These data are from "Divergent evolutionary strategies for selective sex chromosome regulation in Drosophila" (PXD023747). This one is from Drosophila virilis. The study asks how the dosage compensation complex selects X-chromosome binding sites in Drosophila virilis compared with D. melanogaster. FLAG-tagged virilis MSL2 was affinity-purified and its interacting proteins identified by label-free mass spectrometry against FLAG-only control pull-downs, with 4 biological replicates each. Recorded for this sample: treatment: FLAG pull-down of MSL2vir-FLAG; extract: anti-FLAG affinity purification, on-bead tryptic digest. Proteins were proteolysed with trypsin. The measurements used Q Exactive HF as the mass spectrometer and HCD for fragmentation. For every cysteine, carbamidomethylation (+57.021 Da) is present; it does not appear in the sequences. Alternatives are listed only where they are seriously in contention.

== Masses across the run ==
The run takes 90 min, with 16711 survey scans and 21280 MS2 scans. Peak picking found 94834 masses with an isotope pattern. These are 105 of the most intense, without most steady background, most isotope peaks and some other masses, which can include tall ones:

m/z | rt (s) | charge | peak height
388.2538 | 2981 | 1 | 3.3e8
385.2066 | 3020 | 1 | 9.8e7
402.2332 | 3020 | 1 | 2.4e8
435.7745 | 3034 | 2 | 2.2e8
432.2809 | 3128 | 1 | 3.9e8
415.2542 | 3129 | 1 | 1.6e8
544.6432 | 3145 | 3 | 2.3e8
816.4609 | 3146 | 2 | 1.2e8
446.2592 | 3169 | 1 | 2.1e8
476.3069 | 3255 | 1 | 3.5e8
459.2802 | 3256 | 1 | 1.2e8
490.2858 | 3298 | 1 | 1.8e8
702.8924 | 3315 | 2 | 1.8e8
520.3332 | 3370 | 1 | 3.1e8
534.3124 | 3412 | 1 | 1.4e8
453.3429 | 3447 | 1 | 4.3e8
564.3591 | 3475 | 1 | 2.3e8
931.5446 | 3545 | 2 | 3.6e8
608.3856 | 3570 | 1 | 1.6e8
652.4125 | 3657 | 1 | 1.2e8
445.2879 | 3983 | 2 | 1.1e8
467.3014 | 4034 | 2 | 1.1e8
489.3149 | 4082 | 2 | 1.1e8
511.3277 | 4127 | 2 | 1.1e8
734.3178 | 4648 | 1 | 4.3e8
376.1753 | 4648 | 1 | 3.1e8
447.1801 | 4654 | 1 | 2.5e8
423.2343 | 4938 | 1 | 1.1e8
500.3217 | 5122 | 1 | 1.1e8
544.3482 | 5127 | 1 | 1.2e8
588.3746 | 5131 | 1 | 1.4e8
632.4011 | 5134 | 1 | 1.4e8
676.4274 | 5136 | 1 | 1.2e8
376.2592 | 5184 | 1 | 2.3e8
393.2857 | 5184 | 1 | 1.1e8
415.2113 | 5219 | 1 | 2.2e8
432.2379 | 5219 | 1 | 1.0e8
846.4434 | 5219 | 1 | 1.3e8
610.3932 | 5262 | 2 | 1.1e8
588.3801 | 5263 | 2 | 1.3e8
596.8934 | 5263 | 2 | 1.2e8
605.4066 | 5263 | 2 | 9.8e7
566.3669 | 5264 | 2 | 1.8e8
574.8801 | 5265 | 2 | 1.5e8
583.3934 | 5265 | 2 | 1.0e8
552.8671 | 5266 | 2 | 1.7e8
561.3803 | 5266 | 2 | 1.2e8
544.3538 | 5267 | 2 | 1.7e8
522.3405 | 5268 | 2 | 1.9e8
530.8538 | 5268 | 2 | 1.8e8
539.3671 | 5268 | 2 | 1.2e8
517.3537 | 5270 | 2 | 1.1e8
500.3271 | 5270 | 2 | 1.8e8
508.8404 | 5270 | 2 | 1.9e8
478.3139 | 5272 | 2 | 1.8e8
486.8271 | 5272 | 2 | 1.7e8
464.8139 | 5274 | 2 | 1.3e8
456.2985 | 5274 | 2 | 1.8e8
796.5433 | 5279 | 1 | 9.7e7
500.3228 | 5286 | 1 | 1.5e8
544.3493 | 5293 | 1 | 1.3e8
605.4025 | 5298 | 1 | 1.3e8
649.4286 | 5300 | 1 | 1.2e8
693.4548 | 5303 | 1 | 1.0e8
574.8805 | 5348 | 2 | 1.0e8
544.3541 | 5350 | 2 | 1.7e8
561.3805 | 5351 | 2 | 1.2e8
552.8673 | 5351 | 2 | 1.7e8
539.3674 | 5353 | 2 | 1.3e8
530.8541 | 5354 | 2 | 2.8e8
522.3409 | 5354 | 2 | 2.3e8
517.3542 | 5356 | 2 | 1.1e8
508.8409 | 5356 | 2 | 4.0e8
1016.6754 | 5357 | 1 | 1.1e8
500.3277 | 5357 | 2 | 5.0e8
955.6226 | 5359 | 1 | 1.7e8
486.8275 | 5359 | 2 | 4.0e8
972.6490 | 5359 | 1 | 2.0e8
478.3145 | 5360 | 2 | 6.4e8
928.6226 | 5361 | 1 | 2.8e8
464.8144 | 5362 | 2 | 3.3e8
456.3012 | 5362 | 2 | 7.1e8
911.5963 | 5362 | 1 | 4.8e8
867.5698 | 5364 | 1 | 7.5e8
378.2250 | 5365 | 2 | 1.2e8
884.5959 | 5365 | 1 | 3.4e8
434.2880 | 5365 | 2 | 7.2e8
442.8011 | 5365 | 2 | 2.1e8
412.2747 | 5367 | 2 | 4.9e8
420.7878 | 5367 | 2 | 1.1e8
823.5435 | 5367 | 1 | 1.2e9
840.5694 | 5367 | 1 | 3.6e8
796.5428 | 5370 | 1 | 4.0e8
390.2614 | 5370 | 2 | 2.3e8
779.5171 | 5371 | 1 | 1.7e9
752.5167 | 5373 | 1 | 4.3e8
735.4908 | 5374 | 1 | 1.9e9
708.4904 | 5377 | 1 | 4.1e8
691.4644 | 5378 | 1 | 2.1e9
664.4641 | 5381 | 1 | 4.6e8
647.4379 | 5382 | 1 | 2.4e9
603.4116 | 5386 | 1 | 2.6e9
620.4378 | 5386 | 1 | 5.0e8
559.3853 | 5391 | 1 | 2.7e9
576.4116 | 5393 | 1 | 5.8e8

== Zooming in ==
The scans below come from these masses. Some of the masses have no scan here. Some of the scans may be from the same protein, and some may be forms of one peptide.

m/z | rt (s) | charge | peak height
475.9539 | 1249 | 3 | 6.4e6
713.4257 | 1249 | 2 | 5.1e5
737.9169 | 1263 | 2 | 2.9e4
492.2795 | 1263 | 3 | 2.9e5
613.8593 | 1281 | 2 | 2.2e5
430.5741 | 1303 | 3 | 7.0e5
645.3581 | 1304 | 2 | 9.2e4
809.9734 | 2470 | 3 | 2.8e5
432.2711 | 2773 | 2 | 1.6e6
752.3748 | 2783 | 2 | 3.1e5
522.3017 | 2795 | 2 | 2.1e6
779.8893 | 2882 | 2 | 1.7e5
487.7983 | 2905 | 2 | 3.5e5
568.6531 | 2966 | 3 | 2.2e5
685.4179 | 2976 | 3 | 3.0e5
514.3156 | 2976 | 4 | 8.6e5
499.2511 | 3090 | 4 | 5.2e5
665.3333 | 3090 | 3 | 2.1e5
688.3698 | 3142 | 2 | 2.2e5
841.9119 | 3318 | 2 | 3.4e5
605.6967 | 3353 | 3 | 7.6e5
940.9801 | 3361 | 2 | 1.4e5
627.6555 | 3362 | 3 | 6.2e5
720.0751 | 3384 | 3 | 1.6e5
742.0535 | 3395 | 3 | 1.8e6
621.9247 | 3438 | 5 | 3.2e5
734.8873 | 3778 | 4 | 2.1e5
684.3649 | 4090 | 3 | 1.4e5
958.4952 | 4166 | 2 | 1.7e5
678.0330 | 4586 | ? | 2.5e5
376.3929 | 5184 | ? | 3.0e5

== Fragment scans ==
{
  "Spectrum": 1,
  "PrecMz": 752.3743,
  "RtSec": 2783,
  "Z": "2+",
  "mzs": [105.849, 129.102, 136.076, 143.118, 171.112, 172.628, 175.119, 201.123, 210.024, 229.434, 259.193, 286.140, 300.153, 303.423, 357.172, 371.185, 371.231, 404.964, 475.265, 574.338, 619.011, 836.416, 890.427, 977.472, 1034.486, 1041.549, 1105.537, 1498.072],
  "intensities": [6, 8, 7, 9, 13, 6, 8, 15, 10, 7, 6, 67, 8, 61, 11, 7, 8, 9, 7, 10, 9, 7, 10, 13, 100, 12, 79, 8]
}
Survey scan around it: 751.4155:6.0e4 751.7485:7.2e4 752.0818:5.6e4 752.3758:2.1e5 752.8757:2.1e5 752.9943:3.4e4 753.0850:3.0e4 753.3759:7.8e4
Assigned peaks:
175.119 y1
475.265 y4
574.338 y5
890.427 y8
977.472 y9
1034.486 y10
1105.537 y11
171.112 b2
286.140 b3
143.118 a2
Peptide call: VADIAGSSNDVATQR
Confidence: 99%

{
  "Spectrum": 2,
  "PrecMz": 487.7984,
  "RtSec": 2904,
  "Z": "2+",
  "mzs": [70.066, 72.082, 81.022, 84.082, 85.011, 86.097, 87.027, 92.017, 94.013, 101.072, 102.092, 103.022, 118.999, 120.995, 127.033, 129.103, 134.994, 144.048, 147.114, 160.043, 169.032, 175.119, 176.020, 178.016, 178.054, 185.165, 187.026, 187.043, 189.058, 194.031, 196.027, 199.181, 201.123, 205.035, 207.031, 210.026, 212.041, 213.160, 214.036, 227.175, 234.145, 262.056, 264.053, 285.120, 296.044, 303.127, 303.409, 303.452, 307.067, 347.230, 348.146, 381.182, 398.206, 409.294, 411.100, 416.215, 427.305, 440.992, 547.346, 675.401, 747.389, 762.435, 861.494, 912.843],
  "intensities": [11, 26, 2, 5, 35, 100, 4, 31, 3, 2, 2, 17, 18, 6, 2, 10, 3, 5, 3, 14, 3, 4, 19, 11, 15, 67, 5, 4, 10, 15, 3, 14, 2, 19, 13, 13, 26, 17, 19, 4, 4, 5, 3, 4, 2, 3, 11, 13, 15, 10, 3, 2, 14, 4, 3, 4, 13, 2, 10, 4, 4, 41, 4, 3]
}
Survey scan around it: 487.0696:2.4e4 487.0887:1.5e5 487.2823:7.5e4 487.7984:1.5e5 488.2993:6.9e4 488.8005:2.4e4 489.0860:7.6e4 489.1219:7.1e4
Assigned peaks:
147.114 y1
234.145 y2
347.230 y3
547.346 y5
675.401 y6
762.435 y7
861.494 y8
213.160 b2
129.103 y1-H2O
185.165 a2
285.120 internal SQS-H2O
303.127 internal SQS
416.215 internal SQSI
72.082 imm V
84.082 imm K-NH3
86.097 imm L/I
101.072 imm Q
Peptide call: LVSQSIISK
Confidence: 95%

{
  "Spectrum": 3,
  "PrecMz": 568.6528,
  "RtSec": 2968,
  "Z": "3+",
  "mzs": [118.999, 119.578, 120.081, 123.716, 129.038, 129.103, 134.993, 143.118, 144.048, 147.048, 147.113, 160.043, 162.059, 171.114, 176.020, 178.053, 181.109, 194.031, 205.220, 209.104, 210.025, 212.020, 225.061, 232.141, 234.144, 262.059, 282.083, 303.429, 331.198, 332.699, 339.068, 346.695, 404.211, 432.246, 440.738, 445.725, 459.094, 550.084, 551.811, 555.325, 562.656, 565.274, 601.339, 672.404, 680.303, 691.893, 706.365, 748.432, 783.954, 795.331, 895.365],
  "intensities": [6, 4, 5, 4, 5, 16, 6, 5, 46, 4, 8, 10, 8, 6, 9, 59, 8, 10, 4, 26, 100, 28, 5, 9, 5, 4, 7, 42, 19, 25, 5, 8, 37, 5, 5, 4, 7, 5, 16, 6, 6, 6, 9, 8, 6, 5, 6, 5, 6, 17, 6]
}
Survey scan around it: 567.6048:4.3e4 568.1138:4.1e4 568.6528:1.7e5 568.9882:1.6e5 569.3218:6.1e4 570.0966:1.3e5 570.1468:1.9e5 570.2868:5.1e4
Assigned peaks:
147.113 y1
234.144 y2
331.198 y3
432.246 y4
691.893 y13^2
748.432 y14^2
783.954 y15^2
209.104 b2
445.725 b8^2
551.811 b10^2
601.339 b11^2
129.103 y1-H2O
181.109 a2
562.656 precursor-H2O^3
Peptide call: HALAERPDIVVATPSK
Confidence: 99%

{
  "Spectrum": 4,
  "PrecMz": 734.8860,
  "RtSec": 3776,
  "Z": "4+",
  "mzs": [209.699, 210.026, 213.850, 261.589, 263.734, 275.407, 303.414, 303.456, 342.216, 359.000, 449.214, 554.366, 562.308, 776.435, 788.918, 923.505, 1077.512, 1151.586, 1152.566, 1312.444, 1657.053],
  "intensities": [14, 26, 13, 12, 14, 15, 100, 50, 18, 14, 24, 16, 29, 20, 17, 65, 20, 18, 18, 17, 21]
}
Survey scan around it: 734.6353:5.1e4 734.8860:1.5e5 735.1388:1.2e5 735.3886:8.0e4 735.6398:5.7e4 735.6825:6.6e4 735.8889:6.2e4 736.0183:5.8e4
Assigned peaks:
449.214 y5
562.308 y6
776.435 y8
923.505 y9
1151.586 y11
1077.512 y19^2
342.216 b3
554.366 b5
Peptide call: NKVIVVEPADKHYYQPMFTLIGGGMK as its M+1 isotope
Confidence: 90%

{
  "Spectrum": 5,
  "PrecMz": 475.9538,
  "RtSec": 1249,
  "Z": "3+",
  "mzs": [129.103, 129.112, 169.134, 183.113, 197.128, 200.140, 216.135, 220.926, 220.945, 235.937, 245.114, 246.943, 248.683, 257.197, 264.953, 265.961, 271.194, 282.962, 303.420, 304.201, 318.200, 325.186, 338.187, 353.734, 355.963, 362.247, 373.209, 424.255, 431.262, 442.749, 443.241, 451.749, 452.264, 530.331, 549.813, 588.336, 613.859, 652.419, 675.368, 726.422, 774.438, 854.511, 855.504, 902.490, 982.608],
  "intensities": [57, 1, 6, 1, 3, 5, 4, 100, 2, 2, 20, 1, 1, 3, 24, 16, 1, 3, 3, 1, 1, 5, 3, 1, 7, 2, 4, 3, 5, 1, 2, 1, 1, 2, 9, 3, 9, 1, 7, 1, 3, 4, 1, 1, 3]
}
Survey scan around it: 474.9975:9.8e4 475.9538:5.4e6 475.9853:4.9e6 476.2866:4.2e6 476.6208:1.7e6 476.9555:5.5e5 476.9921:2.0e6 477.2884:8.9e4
Assigned peaks:
245.114 y2
373.209 y3
588.336 y5
675.368 y6
338.187 y6^2
774.438 y7
902.490 y8
451.749 y8^2
549.813 y10^2
613.859 y11^2
200.140 b2
652.419 b6
442.749 y8-H2O^2
443.241 y8-NH3^2
183.113 b2-NH3
318.200 b6-NH3^2
325.186 internal PVQ
424.255 internal PVQV
431.262 internal SSKK
Peptide call: AKKPVQVSSKKPE
Confidence: 99%

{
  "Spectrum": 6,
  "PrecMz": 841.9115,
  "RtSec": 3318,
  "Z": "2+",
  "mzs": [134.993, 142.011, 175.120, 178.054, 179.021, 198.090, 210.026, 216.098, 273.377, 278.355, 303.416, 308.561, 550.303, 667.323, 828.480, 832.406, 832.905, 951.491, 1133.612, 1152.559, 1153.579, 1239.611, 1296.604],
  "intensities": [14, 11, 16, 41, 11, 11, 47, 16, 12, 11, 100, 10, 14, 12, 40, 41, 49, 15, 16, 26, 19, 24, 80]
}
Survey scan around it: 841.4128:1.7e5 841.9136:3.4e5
Assigned peaks:
175.120 y1
550.303 y4
951.491 y8
1152.559 y10
1239.611 y11
1296.604 y12
216.098 b2
198.090 b2-H2O
832.406 precursor-H2O^2
832.905 precursor-NH3^2
Peptide call: QSGLGSSNSSNLVEFR as its M+1 isotope
Confidence: 90%

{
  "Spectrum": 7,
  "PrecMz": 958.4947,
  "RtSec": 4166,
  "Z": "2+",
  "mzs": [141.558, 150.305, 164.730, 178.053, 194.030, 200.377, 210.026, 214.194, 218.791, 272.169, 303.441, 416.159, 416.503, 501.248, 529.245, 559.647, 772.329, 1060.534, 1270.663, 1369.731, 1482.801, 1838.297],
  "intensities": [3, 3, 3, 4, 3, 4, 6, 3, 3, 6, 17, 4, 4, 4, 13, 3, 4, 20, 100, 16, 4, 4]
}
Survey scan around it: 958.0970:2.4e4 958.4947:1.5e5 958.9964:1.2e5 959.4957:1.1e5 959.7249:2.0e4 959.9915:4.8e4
Assigned peaks:
272.169 y2
1060.534 y9
1270.663 y11
1369.731 y12
1482.801 y13
416.159 b5-H2O
529.245 b6-H2O
Peptide call: TMGGSIVPLPSMQTLMPR
Confidence: 90%

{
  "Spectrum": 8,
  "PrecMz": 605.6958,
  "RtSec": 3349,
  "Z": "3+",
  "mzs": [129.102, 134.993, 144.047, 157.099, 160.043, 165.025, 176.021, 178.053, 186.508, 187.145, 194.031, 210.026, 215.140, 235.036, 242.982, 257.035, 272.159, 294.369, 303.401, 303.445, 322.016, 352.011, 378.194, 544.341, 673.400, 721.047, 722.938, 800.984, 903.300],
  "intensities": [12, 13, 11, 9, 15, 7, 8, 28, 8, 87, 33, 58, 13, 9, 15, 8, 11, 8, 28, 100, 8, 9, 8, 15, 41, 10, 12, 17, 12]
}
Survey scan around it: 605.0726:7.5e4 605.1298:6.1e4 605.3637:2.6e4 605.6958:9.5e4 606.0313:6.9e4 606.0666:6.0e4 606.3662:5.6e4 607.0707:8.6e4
Assigned peaks:
673.400 y13^2
722.938 y14^2
800.984 y16^2
215.140 b2
272.159 b3
129.102 y1-H2O
187.145 a2
Peptide call: TLGVVPAADKKGFTAVLK
Confidence: 60%

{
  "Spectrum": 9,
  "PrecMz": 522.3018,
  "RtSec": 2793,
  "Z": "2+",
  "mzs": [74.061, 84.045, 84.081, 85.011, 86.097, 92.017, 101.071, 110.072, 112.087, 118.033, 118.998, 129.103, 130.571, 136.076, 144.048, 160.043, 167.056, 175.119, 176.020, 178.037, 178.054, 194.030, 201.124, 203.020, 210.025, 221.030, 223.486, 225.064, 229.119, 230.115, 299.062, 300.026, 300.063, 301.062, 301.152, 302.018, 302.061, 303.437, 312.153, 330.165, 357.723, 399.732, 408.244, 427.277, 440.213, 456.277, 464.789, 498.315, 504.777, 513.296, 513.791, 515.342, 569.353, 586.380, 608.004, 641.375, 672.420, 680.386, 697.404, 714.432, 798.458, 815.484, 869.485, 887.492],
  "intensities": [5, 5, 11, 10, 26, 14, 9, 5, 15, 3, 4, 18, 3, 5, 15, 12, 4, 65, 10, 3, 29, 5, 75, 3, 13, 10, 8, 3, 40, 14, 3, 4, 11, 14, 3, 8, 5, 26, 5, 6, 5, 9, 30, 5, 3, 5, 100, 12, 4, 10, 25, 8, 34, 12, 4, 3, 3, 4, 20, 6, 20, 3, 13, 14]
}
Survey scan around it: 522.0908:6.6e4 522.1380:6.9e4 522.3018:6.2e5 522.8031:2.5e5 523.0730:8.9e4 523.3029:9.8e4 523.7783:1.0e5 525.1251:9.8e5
Assigned peaks:
175.119 y1
515.342 y4
586.380 y5
714.432 y6
357.723 y6^2
815.484 y7
408.244 y7^2
464.789 y8^2
229.119 b2
330.165 b3
869.485 b8
427.277 y3-NH3
498.315 y4-NH3
569.353 y5-NH3
798.458 y7-NH3
399.732 y7-NH3^2
456.277 y8-NH3^2
312.153 b3-H2O
440.213 b4-H2O
201.124 a2
513.296 precursor-H2O^2
513.791 precursor-NH3^2
230.115 internal TQ
301.152 internal TQA
74.061 imm T
84.045 imm Q-NH3
86.097 imm L/I
101.071 imm Q
112.087 imm R-NH3
Peptide call: DLTQAALRR
Confidence: 99%

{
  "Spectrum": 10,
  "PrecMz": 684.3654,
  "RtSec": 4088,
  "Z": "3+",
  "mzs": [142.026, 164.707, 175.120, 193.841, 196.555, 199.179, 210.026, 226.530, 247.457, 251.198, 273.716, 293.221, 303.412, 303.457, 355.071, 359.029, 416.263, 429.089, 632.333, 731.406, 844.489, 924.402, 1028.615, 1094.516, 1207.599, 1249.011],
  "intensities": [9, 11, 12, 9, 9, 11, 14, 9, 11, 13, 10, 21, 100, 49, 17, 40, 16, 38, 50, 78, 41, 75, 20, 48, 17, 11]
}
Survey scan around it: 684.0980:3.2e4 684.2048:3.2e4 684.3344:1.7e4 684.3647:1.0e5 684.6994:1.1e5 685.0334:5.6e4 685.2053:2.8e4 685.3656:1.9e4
Assigned peaks:
175.120 y1
416.263 y3
632.333 y5
731.406 y6
844.489 y7
1028.615 y9
924.402 b9
1094.516 b11
1207.599 b12
Peptide call: HSLVGAEDDVALIVTDLQR
Confidence: 90%

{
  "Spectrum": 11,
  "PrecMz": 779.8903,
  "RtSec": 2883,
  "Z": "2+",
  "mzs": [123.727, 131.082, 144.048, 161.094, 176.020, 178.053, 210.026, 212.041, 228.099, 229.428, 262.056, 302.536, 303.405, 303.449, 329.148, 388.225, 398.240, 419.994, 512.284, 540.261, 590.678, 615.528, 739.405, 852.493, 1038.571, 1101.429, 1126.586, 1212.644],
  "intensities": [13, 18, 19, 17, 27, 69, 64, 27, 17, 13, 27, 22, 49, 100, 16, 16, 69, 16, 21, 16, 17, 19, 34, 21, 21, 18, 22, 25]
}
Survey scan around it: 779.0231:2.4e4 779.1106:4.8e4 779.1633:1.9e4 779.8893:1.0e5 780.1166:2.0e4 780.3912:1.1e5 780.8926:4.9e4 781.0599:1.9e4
Assigned peaks:
398.240 y4
512.284 y5
739.405 y7
852.493 y8
1038.571 y10
1212.644 y12
228.099 b3-H2O
329.148 b4-H2O
131.082 a2
Peptide call: SASTSSGELLNNPGPK
Confidence: 90%

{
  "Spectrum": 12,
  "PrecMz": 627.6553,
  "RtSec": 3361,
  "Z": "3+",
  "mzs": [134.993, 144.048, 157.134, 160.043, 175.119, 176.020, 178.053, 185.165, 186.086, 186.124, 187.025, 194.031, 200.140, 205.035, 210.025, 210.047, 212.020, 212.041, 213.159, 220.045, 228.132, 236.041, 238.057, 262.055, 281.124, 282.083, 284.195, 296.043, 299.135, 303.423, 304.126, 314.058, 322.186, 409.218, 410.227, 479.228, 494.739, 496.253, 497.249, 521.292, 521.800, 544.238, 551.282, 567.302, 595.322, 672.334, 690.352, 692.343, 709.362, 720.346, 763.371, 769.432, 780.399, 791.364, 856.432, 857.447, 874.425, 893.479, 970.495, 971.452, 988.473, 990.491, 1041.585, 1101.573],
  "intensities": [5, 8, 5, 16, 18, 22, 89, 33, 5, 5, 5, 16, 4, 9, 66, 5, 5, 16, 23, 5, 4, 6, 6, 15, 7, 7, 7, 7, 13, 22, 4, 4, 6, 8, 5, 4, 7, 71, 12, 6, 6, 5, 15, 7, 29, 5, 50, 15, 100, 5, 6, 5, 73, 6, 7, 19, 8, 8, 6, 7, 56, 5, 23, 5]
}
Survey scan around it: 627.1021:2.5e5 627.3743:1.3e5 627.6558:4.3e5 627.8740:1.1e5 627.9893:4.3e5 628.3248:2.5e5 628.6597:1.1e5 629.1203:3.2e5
Assigned peaks:
175.119 y1
322.186 y2
409.218 y3
496.253 y4
595.322 y5
709.362 y6
780.399 y7
893.479 y8
690.352 b6
874.425 b8
988.473 b9
494.739 b9^2
1101.573 b10
551.282 b10^2
479.228 y4-NH3
692.343 y6-NH3
763.371 y7-NH3
990.491 y9-NH3
672.334 b6-H2O
856.432 b8-H2O
971.452 b9-NH3
186.086 internal AN
200.140 internal NL-CO
228.132 internal NL
281.124 internal PSN-H2O
299.135 internal PSN
Peptide call: KPFSTEPSNLANVSSFR
Confidence: 99%

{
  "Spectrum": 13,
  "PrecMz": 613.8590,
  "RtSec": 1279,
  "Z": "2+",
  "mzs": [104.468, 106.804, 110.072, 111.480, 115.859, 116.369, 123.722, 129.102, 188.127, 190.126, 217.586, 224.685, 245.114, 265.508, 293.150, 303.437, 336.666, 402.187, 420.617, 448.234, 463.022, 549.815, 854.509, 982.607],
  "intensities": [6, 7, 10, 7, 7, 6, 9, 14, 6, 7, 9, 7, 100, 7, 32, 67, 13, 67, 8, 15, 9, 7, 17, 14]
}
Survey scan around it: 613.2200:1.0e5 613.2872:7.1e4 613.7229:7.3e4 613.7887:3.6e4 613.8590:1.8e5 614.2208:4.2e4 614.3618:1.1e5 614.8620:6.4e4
Assigned peaks:
245.114 y2
549.815 y10^2
854.509 b8
982.607 b9
Peptide call: KPVQVSSKKPE
Confidence: 80%

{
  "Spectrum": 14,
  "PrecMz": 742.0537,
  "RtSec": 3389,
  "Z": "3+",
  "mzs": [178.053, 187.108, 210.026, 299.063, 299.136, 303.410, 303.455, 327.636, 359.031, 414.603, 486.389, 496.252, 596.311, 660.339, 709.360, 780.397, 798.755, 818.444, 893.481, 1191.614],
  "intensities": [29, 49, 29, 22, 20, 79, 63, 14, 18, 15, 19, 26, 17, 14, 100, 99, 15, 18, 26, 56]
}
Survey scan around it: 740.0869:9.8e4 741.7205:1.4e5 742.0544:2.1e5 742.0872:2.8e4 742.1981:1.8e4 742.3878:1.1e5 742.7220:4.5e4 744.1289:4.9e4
Assigned peaks:
496.252 y4
709.360 y6
780.397 y7
893.481 y8
1191.614 y11
596.311 y11^2
187.108 a2
299.136 internal PSN
Peptide call: DVKKPFSTEPSNLANVSSFR as its M+1 isotope
Confidence: 90%

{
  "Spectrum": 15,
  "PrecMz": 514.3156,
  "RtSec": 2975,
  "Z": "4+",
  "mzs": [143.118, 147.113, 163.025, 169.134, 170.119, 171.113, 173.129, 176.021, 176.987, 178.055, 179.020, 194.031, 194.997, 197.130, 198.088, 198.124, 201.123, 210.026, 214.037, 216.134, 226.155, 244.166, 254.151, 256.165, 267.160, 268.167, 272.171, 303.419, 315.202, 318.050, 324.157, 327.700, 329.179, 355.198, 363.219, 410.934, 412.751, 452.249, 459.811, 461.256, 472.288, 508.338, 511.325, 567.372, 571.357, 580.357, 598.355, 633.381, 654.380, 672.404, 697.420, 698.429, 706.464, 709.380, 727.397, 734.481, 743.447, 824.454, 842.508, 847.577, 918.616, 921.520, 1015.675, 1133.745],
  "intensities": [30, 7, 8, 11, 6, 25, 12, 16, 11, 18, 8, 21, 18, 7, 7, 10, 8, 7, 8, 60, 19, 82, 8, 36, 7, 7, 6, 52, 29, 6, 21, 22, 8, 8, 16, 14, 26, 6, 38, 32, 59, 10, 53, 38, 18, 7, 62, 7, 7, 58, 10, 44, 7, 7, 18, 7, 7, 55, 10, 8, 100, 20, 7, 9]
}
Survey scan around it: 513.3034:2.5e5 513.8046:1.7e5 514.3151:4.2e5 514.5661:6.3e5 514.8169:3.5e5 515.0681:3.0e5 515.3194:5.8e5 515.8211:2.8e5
Assigned peaks:
147.113 y1
244.166 y2
315.202 y3
511.325 y5
256.165 y5^2
598.355 y6
727.397 y7
824.454 y8
461.256 y9^2
216.134 b2
1133.745 b11
567.372 b11^2
410.934 b12^3
226.155 y2-H2O
709.380 y7-H2O
355.198 y7-H2O^2
452.249 y9-H2O^2
198.124 b2-H2O
268.167 internal PVA
324.157 internal PPE
Peptide call: SKPAKKPLVLAPPESPVAPK
Confidence: 90%

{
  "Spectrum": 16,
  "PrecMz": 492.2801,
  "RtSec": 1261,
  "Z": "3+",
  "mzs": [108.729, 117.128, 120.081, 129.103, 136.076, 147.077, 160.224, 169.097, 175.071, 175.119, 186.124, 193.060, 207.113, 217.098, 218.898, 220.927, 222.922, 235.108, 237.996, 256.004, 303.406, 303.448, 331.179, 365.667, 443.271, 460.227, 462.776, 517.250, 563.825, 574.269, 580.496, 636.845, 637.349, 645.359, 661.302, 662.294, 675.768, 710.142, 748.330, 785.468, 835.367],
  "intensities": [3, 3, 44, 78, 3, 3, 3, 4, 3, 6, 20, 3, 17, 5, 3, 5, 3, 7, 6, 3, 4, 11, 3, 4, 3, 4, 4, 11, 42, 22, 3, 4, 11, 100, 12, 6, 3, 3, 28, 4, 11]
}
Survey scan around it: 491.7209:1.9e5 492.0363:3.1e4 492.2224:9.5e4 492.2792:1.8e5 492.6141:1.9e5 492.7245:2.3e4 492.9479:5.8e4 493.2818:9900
Assigned peaks:
175.119 y1
785.468 y7
563.825 y10^2
645.359 y11^2
186.124 b2
462.776 y8-NH3^2
636.845 y11-NH3^2
169.097 b2-NH3
331.179 b3-H2O
136.076 imm Y
Peptide call: GKYGQRPAKNTVR
Confidence: 90%
Apparently also in the isolation window: FSSSGGGGGGGR/2 at m/z 491.72, with b2 235.108, y6 460.227, y7 517.250, y8 574.269, y9 661.302, y10 748.330, y11 835.367

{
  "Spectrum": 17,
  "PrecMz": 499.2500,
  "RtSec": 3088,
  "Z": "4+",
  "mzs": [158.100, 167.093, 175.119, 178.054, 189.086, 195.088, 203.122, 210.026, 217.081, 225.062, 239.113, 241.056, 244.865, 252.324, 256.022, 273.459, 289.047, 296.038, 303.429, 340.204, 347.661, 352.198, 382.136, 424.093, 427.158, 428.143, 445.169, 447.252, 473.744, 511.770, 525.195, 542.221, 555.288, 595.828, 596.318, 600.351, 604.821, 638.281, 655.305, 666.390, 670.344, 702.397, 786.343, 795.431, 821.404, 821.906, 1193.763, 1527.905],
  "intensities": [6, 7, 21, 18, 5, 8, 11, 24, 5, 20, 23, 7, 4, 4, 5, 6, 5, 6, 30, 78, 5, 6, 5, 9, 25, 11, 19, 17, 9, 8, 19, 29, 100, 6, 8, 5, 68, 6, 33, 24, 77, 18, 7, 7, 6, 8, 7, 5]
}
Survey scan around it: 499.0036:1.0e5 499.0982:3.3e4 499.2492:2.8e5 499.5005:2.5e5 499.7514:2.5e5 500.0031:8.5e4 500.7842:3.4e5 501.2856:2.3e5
Assigned peaks:
175.119 y1
340.204 y5^2
447.252 y7^2
511.770 y8^2
555.288 y9^2
604.821 y10^2
670.344 y11^2
445.169 b4
542.221 b5
655.305 b6
786.343 b7
427.158 b4-H2O
428.143 b4-NH3
525.195 b5-NH3
638.281 b6-NH3
189.086 internal SE-CO
217.081 internal SE
Peptide call: QSNDPLMVSEVDYGKRR
Confidence: 99%

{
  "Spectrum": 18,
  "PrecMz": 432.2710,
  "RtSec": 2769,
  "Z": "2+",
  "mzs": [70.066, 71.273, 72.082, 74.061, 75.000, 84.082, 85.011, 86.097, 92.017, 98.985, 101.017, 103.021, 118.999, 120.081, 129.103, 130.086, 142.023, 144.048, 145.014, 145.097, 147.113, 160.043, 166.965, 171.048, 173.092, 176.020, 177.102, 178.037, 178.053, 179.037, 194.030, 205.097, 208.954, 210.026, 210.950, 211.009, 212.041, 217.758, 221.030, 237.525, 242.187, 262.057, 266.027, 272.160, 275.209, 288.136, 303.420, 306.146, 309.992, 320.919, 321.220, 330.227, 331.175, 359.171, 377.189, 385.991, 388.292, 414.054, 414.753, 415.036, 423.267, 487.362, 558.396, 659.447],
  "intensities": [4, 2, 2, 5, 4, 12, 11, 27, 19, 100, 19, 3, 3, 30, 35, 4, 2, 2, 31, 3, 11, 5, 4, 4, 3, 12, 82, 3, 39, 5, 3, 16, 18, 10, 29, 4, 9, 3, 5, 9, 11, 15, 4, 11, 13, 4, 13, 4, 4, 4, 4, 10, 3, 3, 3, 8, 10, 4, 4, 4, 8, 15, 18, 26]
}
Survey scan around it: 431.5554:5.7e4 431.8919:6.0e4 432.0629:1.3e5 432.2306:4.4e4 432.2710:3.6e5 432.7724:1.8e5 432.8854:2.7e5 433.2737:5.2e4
Assigned peaks:
147.113 y1
275.209 y2
388.292 y3
487.362 y4
558.396 y5
659.447 y6
330.227 y6^2
205.097 b2
306.146 b3
129.103 y1-H2O
130.086 y1-NH3
321.220 y6-H2O^2
288.136 b3-H2O
359.171 b4-H2O
177.102 a2
423.267 precursor-H2O^2
272.160 internal TAV
72.082 imm V
74.061 imm T
84.082 imm K-NH3
86.097 imm L/I
120.081 imm F
Peptide call: GFTAVLKK
Confidence: 99%

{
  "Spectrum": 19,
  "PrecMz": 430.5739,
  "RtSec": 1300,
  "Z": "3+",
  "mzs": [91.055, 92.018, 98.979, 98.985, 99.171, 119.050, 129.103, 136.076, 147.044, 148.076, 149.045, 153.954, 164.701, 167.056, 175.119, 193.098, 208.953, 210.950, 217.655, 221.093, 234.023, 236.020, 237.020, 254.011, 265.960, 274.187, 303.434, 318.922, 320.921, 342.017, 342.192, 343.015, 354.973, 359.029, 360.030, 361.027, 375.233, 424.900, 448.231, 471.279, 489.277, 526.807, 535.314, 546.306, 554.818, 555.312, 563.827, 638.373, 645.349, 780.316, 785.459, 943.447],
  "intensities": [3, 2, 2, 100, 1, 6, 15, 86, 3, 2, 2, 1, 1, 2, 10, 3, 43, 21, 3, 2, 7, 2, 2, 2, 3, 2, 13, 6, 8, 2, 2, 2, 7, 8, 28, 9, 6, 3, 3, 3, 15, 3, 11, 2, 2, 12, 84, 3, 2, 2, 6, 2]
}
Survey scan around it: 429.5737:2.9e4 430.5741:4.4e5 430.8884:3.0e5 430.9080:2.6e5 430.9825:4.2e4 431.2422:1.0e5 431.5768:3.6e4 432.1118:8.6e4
Compared with scan 16, the neutral mass is about 185.12 Da lighter. Recurring here: that scan's y1, y7 and y10^2.
Assigned peaks:
175.119 y1
274.187 y2
375.233 y3
489.277 y4
785.459 y7
471.279 y8^2
535.314 y9^2
563.827 y10^2
221.093 b2
526.807 y9-NH3^2
554.818 y10-H2O^2
555.312 y10-NH3^2
193.098 a2
424.900 precursor-NH3^3
136.076 imm Y
Peptide call: YGQRPAKNTVR
Confidence: 99%

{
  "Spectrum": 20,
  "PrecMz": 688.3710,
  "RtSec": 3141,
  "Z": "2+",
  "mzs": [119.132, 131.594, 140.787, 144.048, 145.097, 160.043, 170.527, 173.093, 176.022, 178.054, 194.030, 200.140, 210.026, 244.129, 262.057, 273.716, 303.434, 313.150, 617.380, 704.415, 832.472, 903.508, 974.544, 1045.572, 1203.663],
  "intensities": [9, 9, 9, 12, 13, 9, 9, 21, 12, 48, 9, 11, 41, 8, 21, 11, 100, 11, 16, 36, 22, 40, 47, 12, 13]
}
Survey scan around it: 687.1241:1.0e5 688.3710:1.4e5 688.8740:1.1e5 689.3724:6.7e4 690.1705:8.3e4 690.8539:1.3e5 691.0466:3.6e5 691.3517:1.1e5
Assigned peaks:
617.380 y5
704.415 y6
832.472 y7
903.508 y8
974.544 y9
1045.572 y10
1203.663 y12
173.093 b2
244.129 b3
313.150 b4-H2O
145.097 a2
Peptide call: TAASAAAQSPVVFR
Confidence: 99%

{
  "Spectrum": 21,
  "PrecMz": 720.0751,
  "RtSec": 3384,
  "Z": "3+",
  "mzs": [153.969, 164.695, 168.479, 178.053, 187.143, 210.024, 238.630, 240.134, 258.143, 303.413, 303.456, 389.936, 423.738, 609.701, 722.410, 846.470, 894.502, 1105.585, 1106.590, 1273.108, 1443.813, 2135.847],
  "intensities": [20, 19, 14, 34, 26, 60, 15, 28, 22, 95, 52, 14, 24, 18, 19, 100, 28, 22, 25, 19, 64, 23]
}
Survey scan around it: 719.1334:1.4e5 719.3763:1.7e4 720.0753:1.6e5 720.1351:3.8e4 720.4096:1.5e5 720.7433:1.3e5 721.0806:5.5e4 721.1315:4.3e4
Assigned peaks:
846.470 y8
423.738 y8^2
1105.585 y11
1443.813 y14
722.410 y14^2
894.502 y18^2
258.143 b3
240.134 b3-H2O
1106.590 y11 isotope
Peptide call: GVTLSGTVPIKSTAPSSSITVR
Confidence: 60%

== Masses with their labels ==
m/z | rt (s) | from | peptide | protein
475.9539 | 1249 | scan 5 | AKKPVQVSSKKPE | Large ribosomal subunit protein eL28 (B4MFW1)
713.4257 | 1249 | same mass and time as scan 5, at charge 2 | AKKPVQVSSKKPE | Large ribosomal subunit protein eL28 (B4MFW1)
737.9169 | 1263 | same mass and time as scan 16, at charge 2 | GKYGQRPAKNTVR | Large ribosomal subunit protein eL28 (B4MFW1)
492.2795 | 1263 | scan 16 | GKYGQRPAKNTVR | Large ribosomal subunit protein eL28 (B4MFW1)
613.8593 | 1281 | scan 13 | KPVQVSSKKPE (uncertain) | Large ribosomal subunit protein eL28 (B4MFW1), if the peptide is right
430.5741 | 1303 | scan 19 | YGQRPAKNTVR | Large ribosomal subunit protein eL28 (B4MFW1)
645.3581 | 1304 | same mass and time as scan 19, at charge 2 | YGQRPAKNTVR | Large ribosomal subunit protein eL28 (B4MFW1)
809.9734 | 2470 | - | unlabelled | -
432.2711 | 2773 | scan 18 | GFTAVLKK | Large ribosomal subunit protein eL28 (B4MFW1)
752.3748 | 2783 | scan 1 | VADIAGSSNDVATQR | RNA helicase (B4MB01)
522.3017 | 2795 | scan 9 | DLTQAALRR | Large ribosomal subunit protein eL28 (B4MFW1)
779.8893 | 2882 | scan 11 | SASTSSGELLNNPGPK | Uncharacterized protein, isoform A (B4MCM1)
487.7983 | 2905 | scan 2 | LVSQSIISK | Uncharacterized protein, isoform A (B4MCM1)
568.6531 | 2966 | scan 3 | HALAERPDIVVATPSK | RNA helicase (B4MB01)
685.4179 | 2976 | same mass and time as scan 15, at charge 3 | SKPAKKPLVLAPPESPVAPK | Ribosomal L1 domain-containing protein CG13096 (B4M8W4)
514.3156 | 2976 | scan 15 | SKPAKKPLVLAPPESPVAPK | Ribosomal L1 domain-containing protein CG13096 (B4M8W4)
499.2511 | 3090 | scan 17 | QSNDPLMVSEVDYGKRR | RNA helicase (B4MB01)
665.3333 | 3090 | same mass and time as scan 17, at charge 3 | QSNDPLMVSEVDYGKRR | RNA helicase (B4MB01)
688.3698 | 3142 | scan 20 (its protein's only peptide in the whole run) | TAASAAAQSPVVFR | Sulfide:quinone oxidoreductase, mitochondrial (B4LBP6) (rests on one peptide)
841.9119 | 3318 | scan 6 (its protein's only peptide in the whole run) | QSGLGSSNSSNLVEFR as its M+1 isotope | Proteasomal ubiquitin receptor ADRM1 homolog (A0A0Q9W2Z7) (rests on one peptide)
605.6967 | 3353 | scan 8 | TLGVVPAADKKGFTAVLK (uncertain) | Large ribosomal subunit protein eL28 (B4MFW1), if the peptide is right
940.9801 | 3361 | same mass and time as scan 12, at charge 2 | KPFSTEPSNLANVSSFR | Large ribosomal subunit protein eL28 (B4MFW1)
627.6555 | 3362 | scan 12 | KPFSTEPSNLANVSSFR | Large ribosomal subunit protein eL28 (B4MFW1)
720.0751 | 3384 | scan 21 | GVTLSGTVPIKSTAPSSSITVR (uncertain) | Uncharacterized protein, isoform A (B4MCM1), if the peptide is right
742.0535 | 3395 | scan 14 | DVKKPFSTEPSNLANVSSFR as its M+1 isotope | Large ribosomal subunit protein eL28 (B4MFW1)
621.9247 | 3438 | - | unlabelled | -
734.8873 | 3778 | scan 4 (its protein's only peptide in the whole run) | NKVIVVEPADKHYYQPMFTLIGGGMK as its M+1 isotope | Sulfide:quinone oxidoreductase, mitochondrial (B4LBP6) (rests on one peptide)
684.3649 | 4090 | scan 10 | HSLVGAEDDVALIVTDLQR | Ribosomal L1 domain-containing protein CG13096 (B4M8W4)
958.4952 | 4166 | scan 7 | TMGGSIVPLPSMQTLMPR | Uncharacterized protein, isoform A (B4MCM1)
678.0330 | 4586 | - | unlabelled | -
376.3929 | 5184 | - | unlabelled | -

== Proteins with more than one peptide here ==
- Scans 1, 3 and 17: 3 peptides of RNA helicase (Dvir\GJ15568, B4MB01). These scans cover residues 114-144 and 539-555 of its 564 residues.
- Scans 2, 7 and 11: 3 peptides of Uncharacterized protein, isoform A (Dvir\GJ19678, B4MCM1). These scans cover residues 61-76, 204-212 and 498-515 of its 982 residues. Scan 21 may belong here too.
- Scans 4 and 20: 2 peptides of Sulfide:quinone oxidoreductase, mitochondrial (Dvir\GJ12836, B4LBP6). These scans cover residues 68-93 and 347-360 of its 455 residues.
- Scans 5, 9, 12, 14, 16, 18 and 19: 7 peptides of Large ribosomal subunit protein eL28 (Dvir\GJ15527, B4MFW1). These scans cover residues 24-43, 63-83, 109-117 and 132-144 of its 144 residues. Scans 8 and 13 may belong here too.
- Scans 10 and 15: 2 peptides of Ribosomal L1 domain-containing protein CG13096 (Dvir\GJ18198, B4M8W4). These scans cover residues 75-94 and 288-306 of its 573 residues.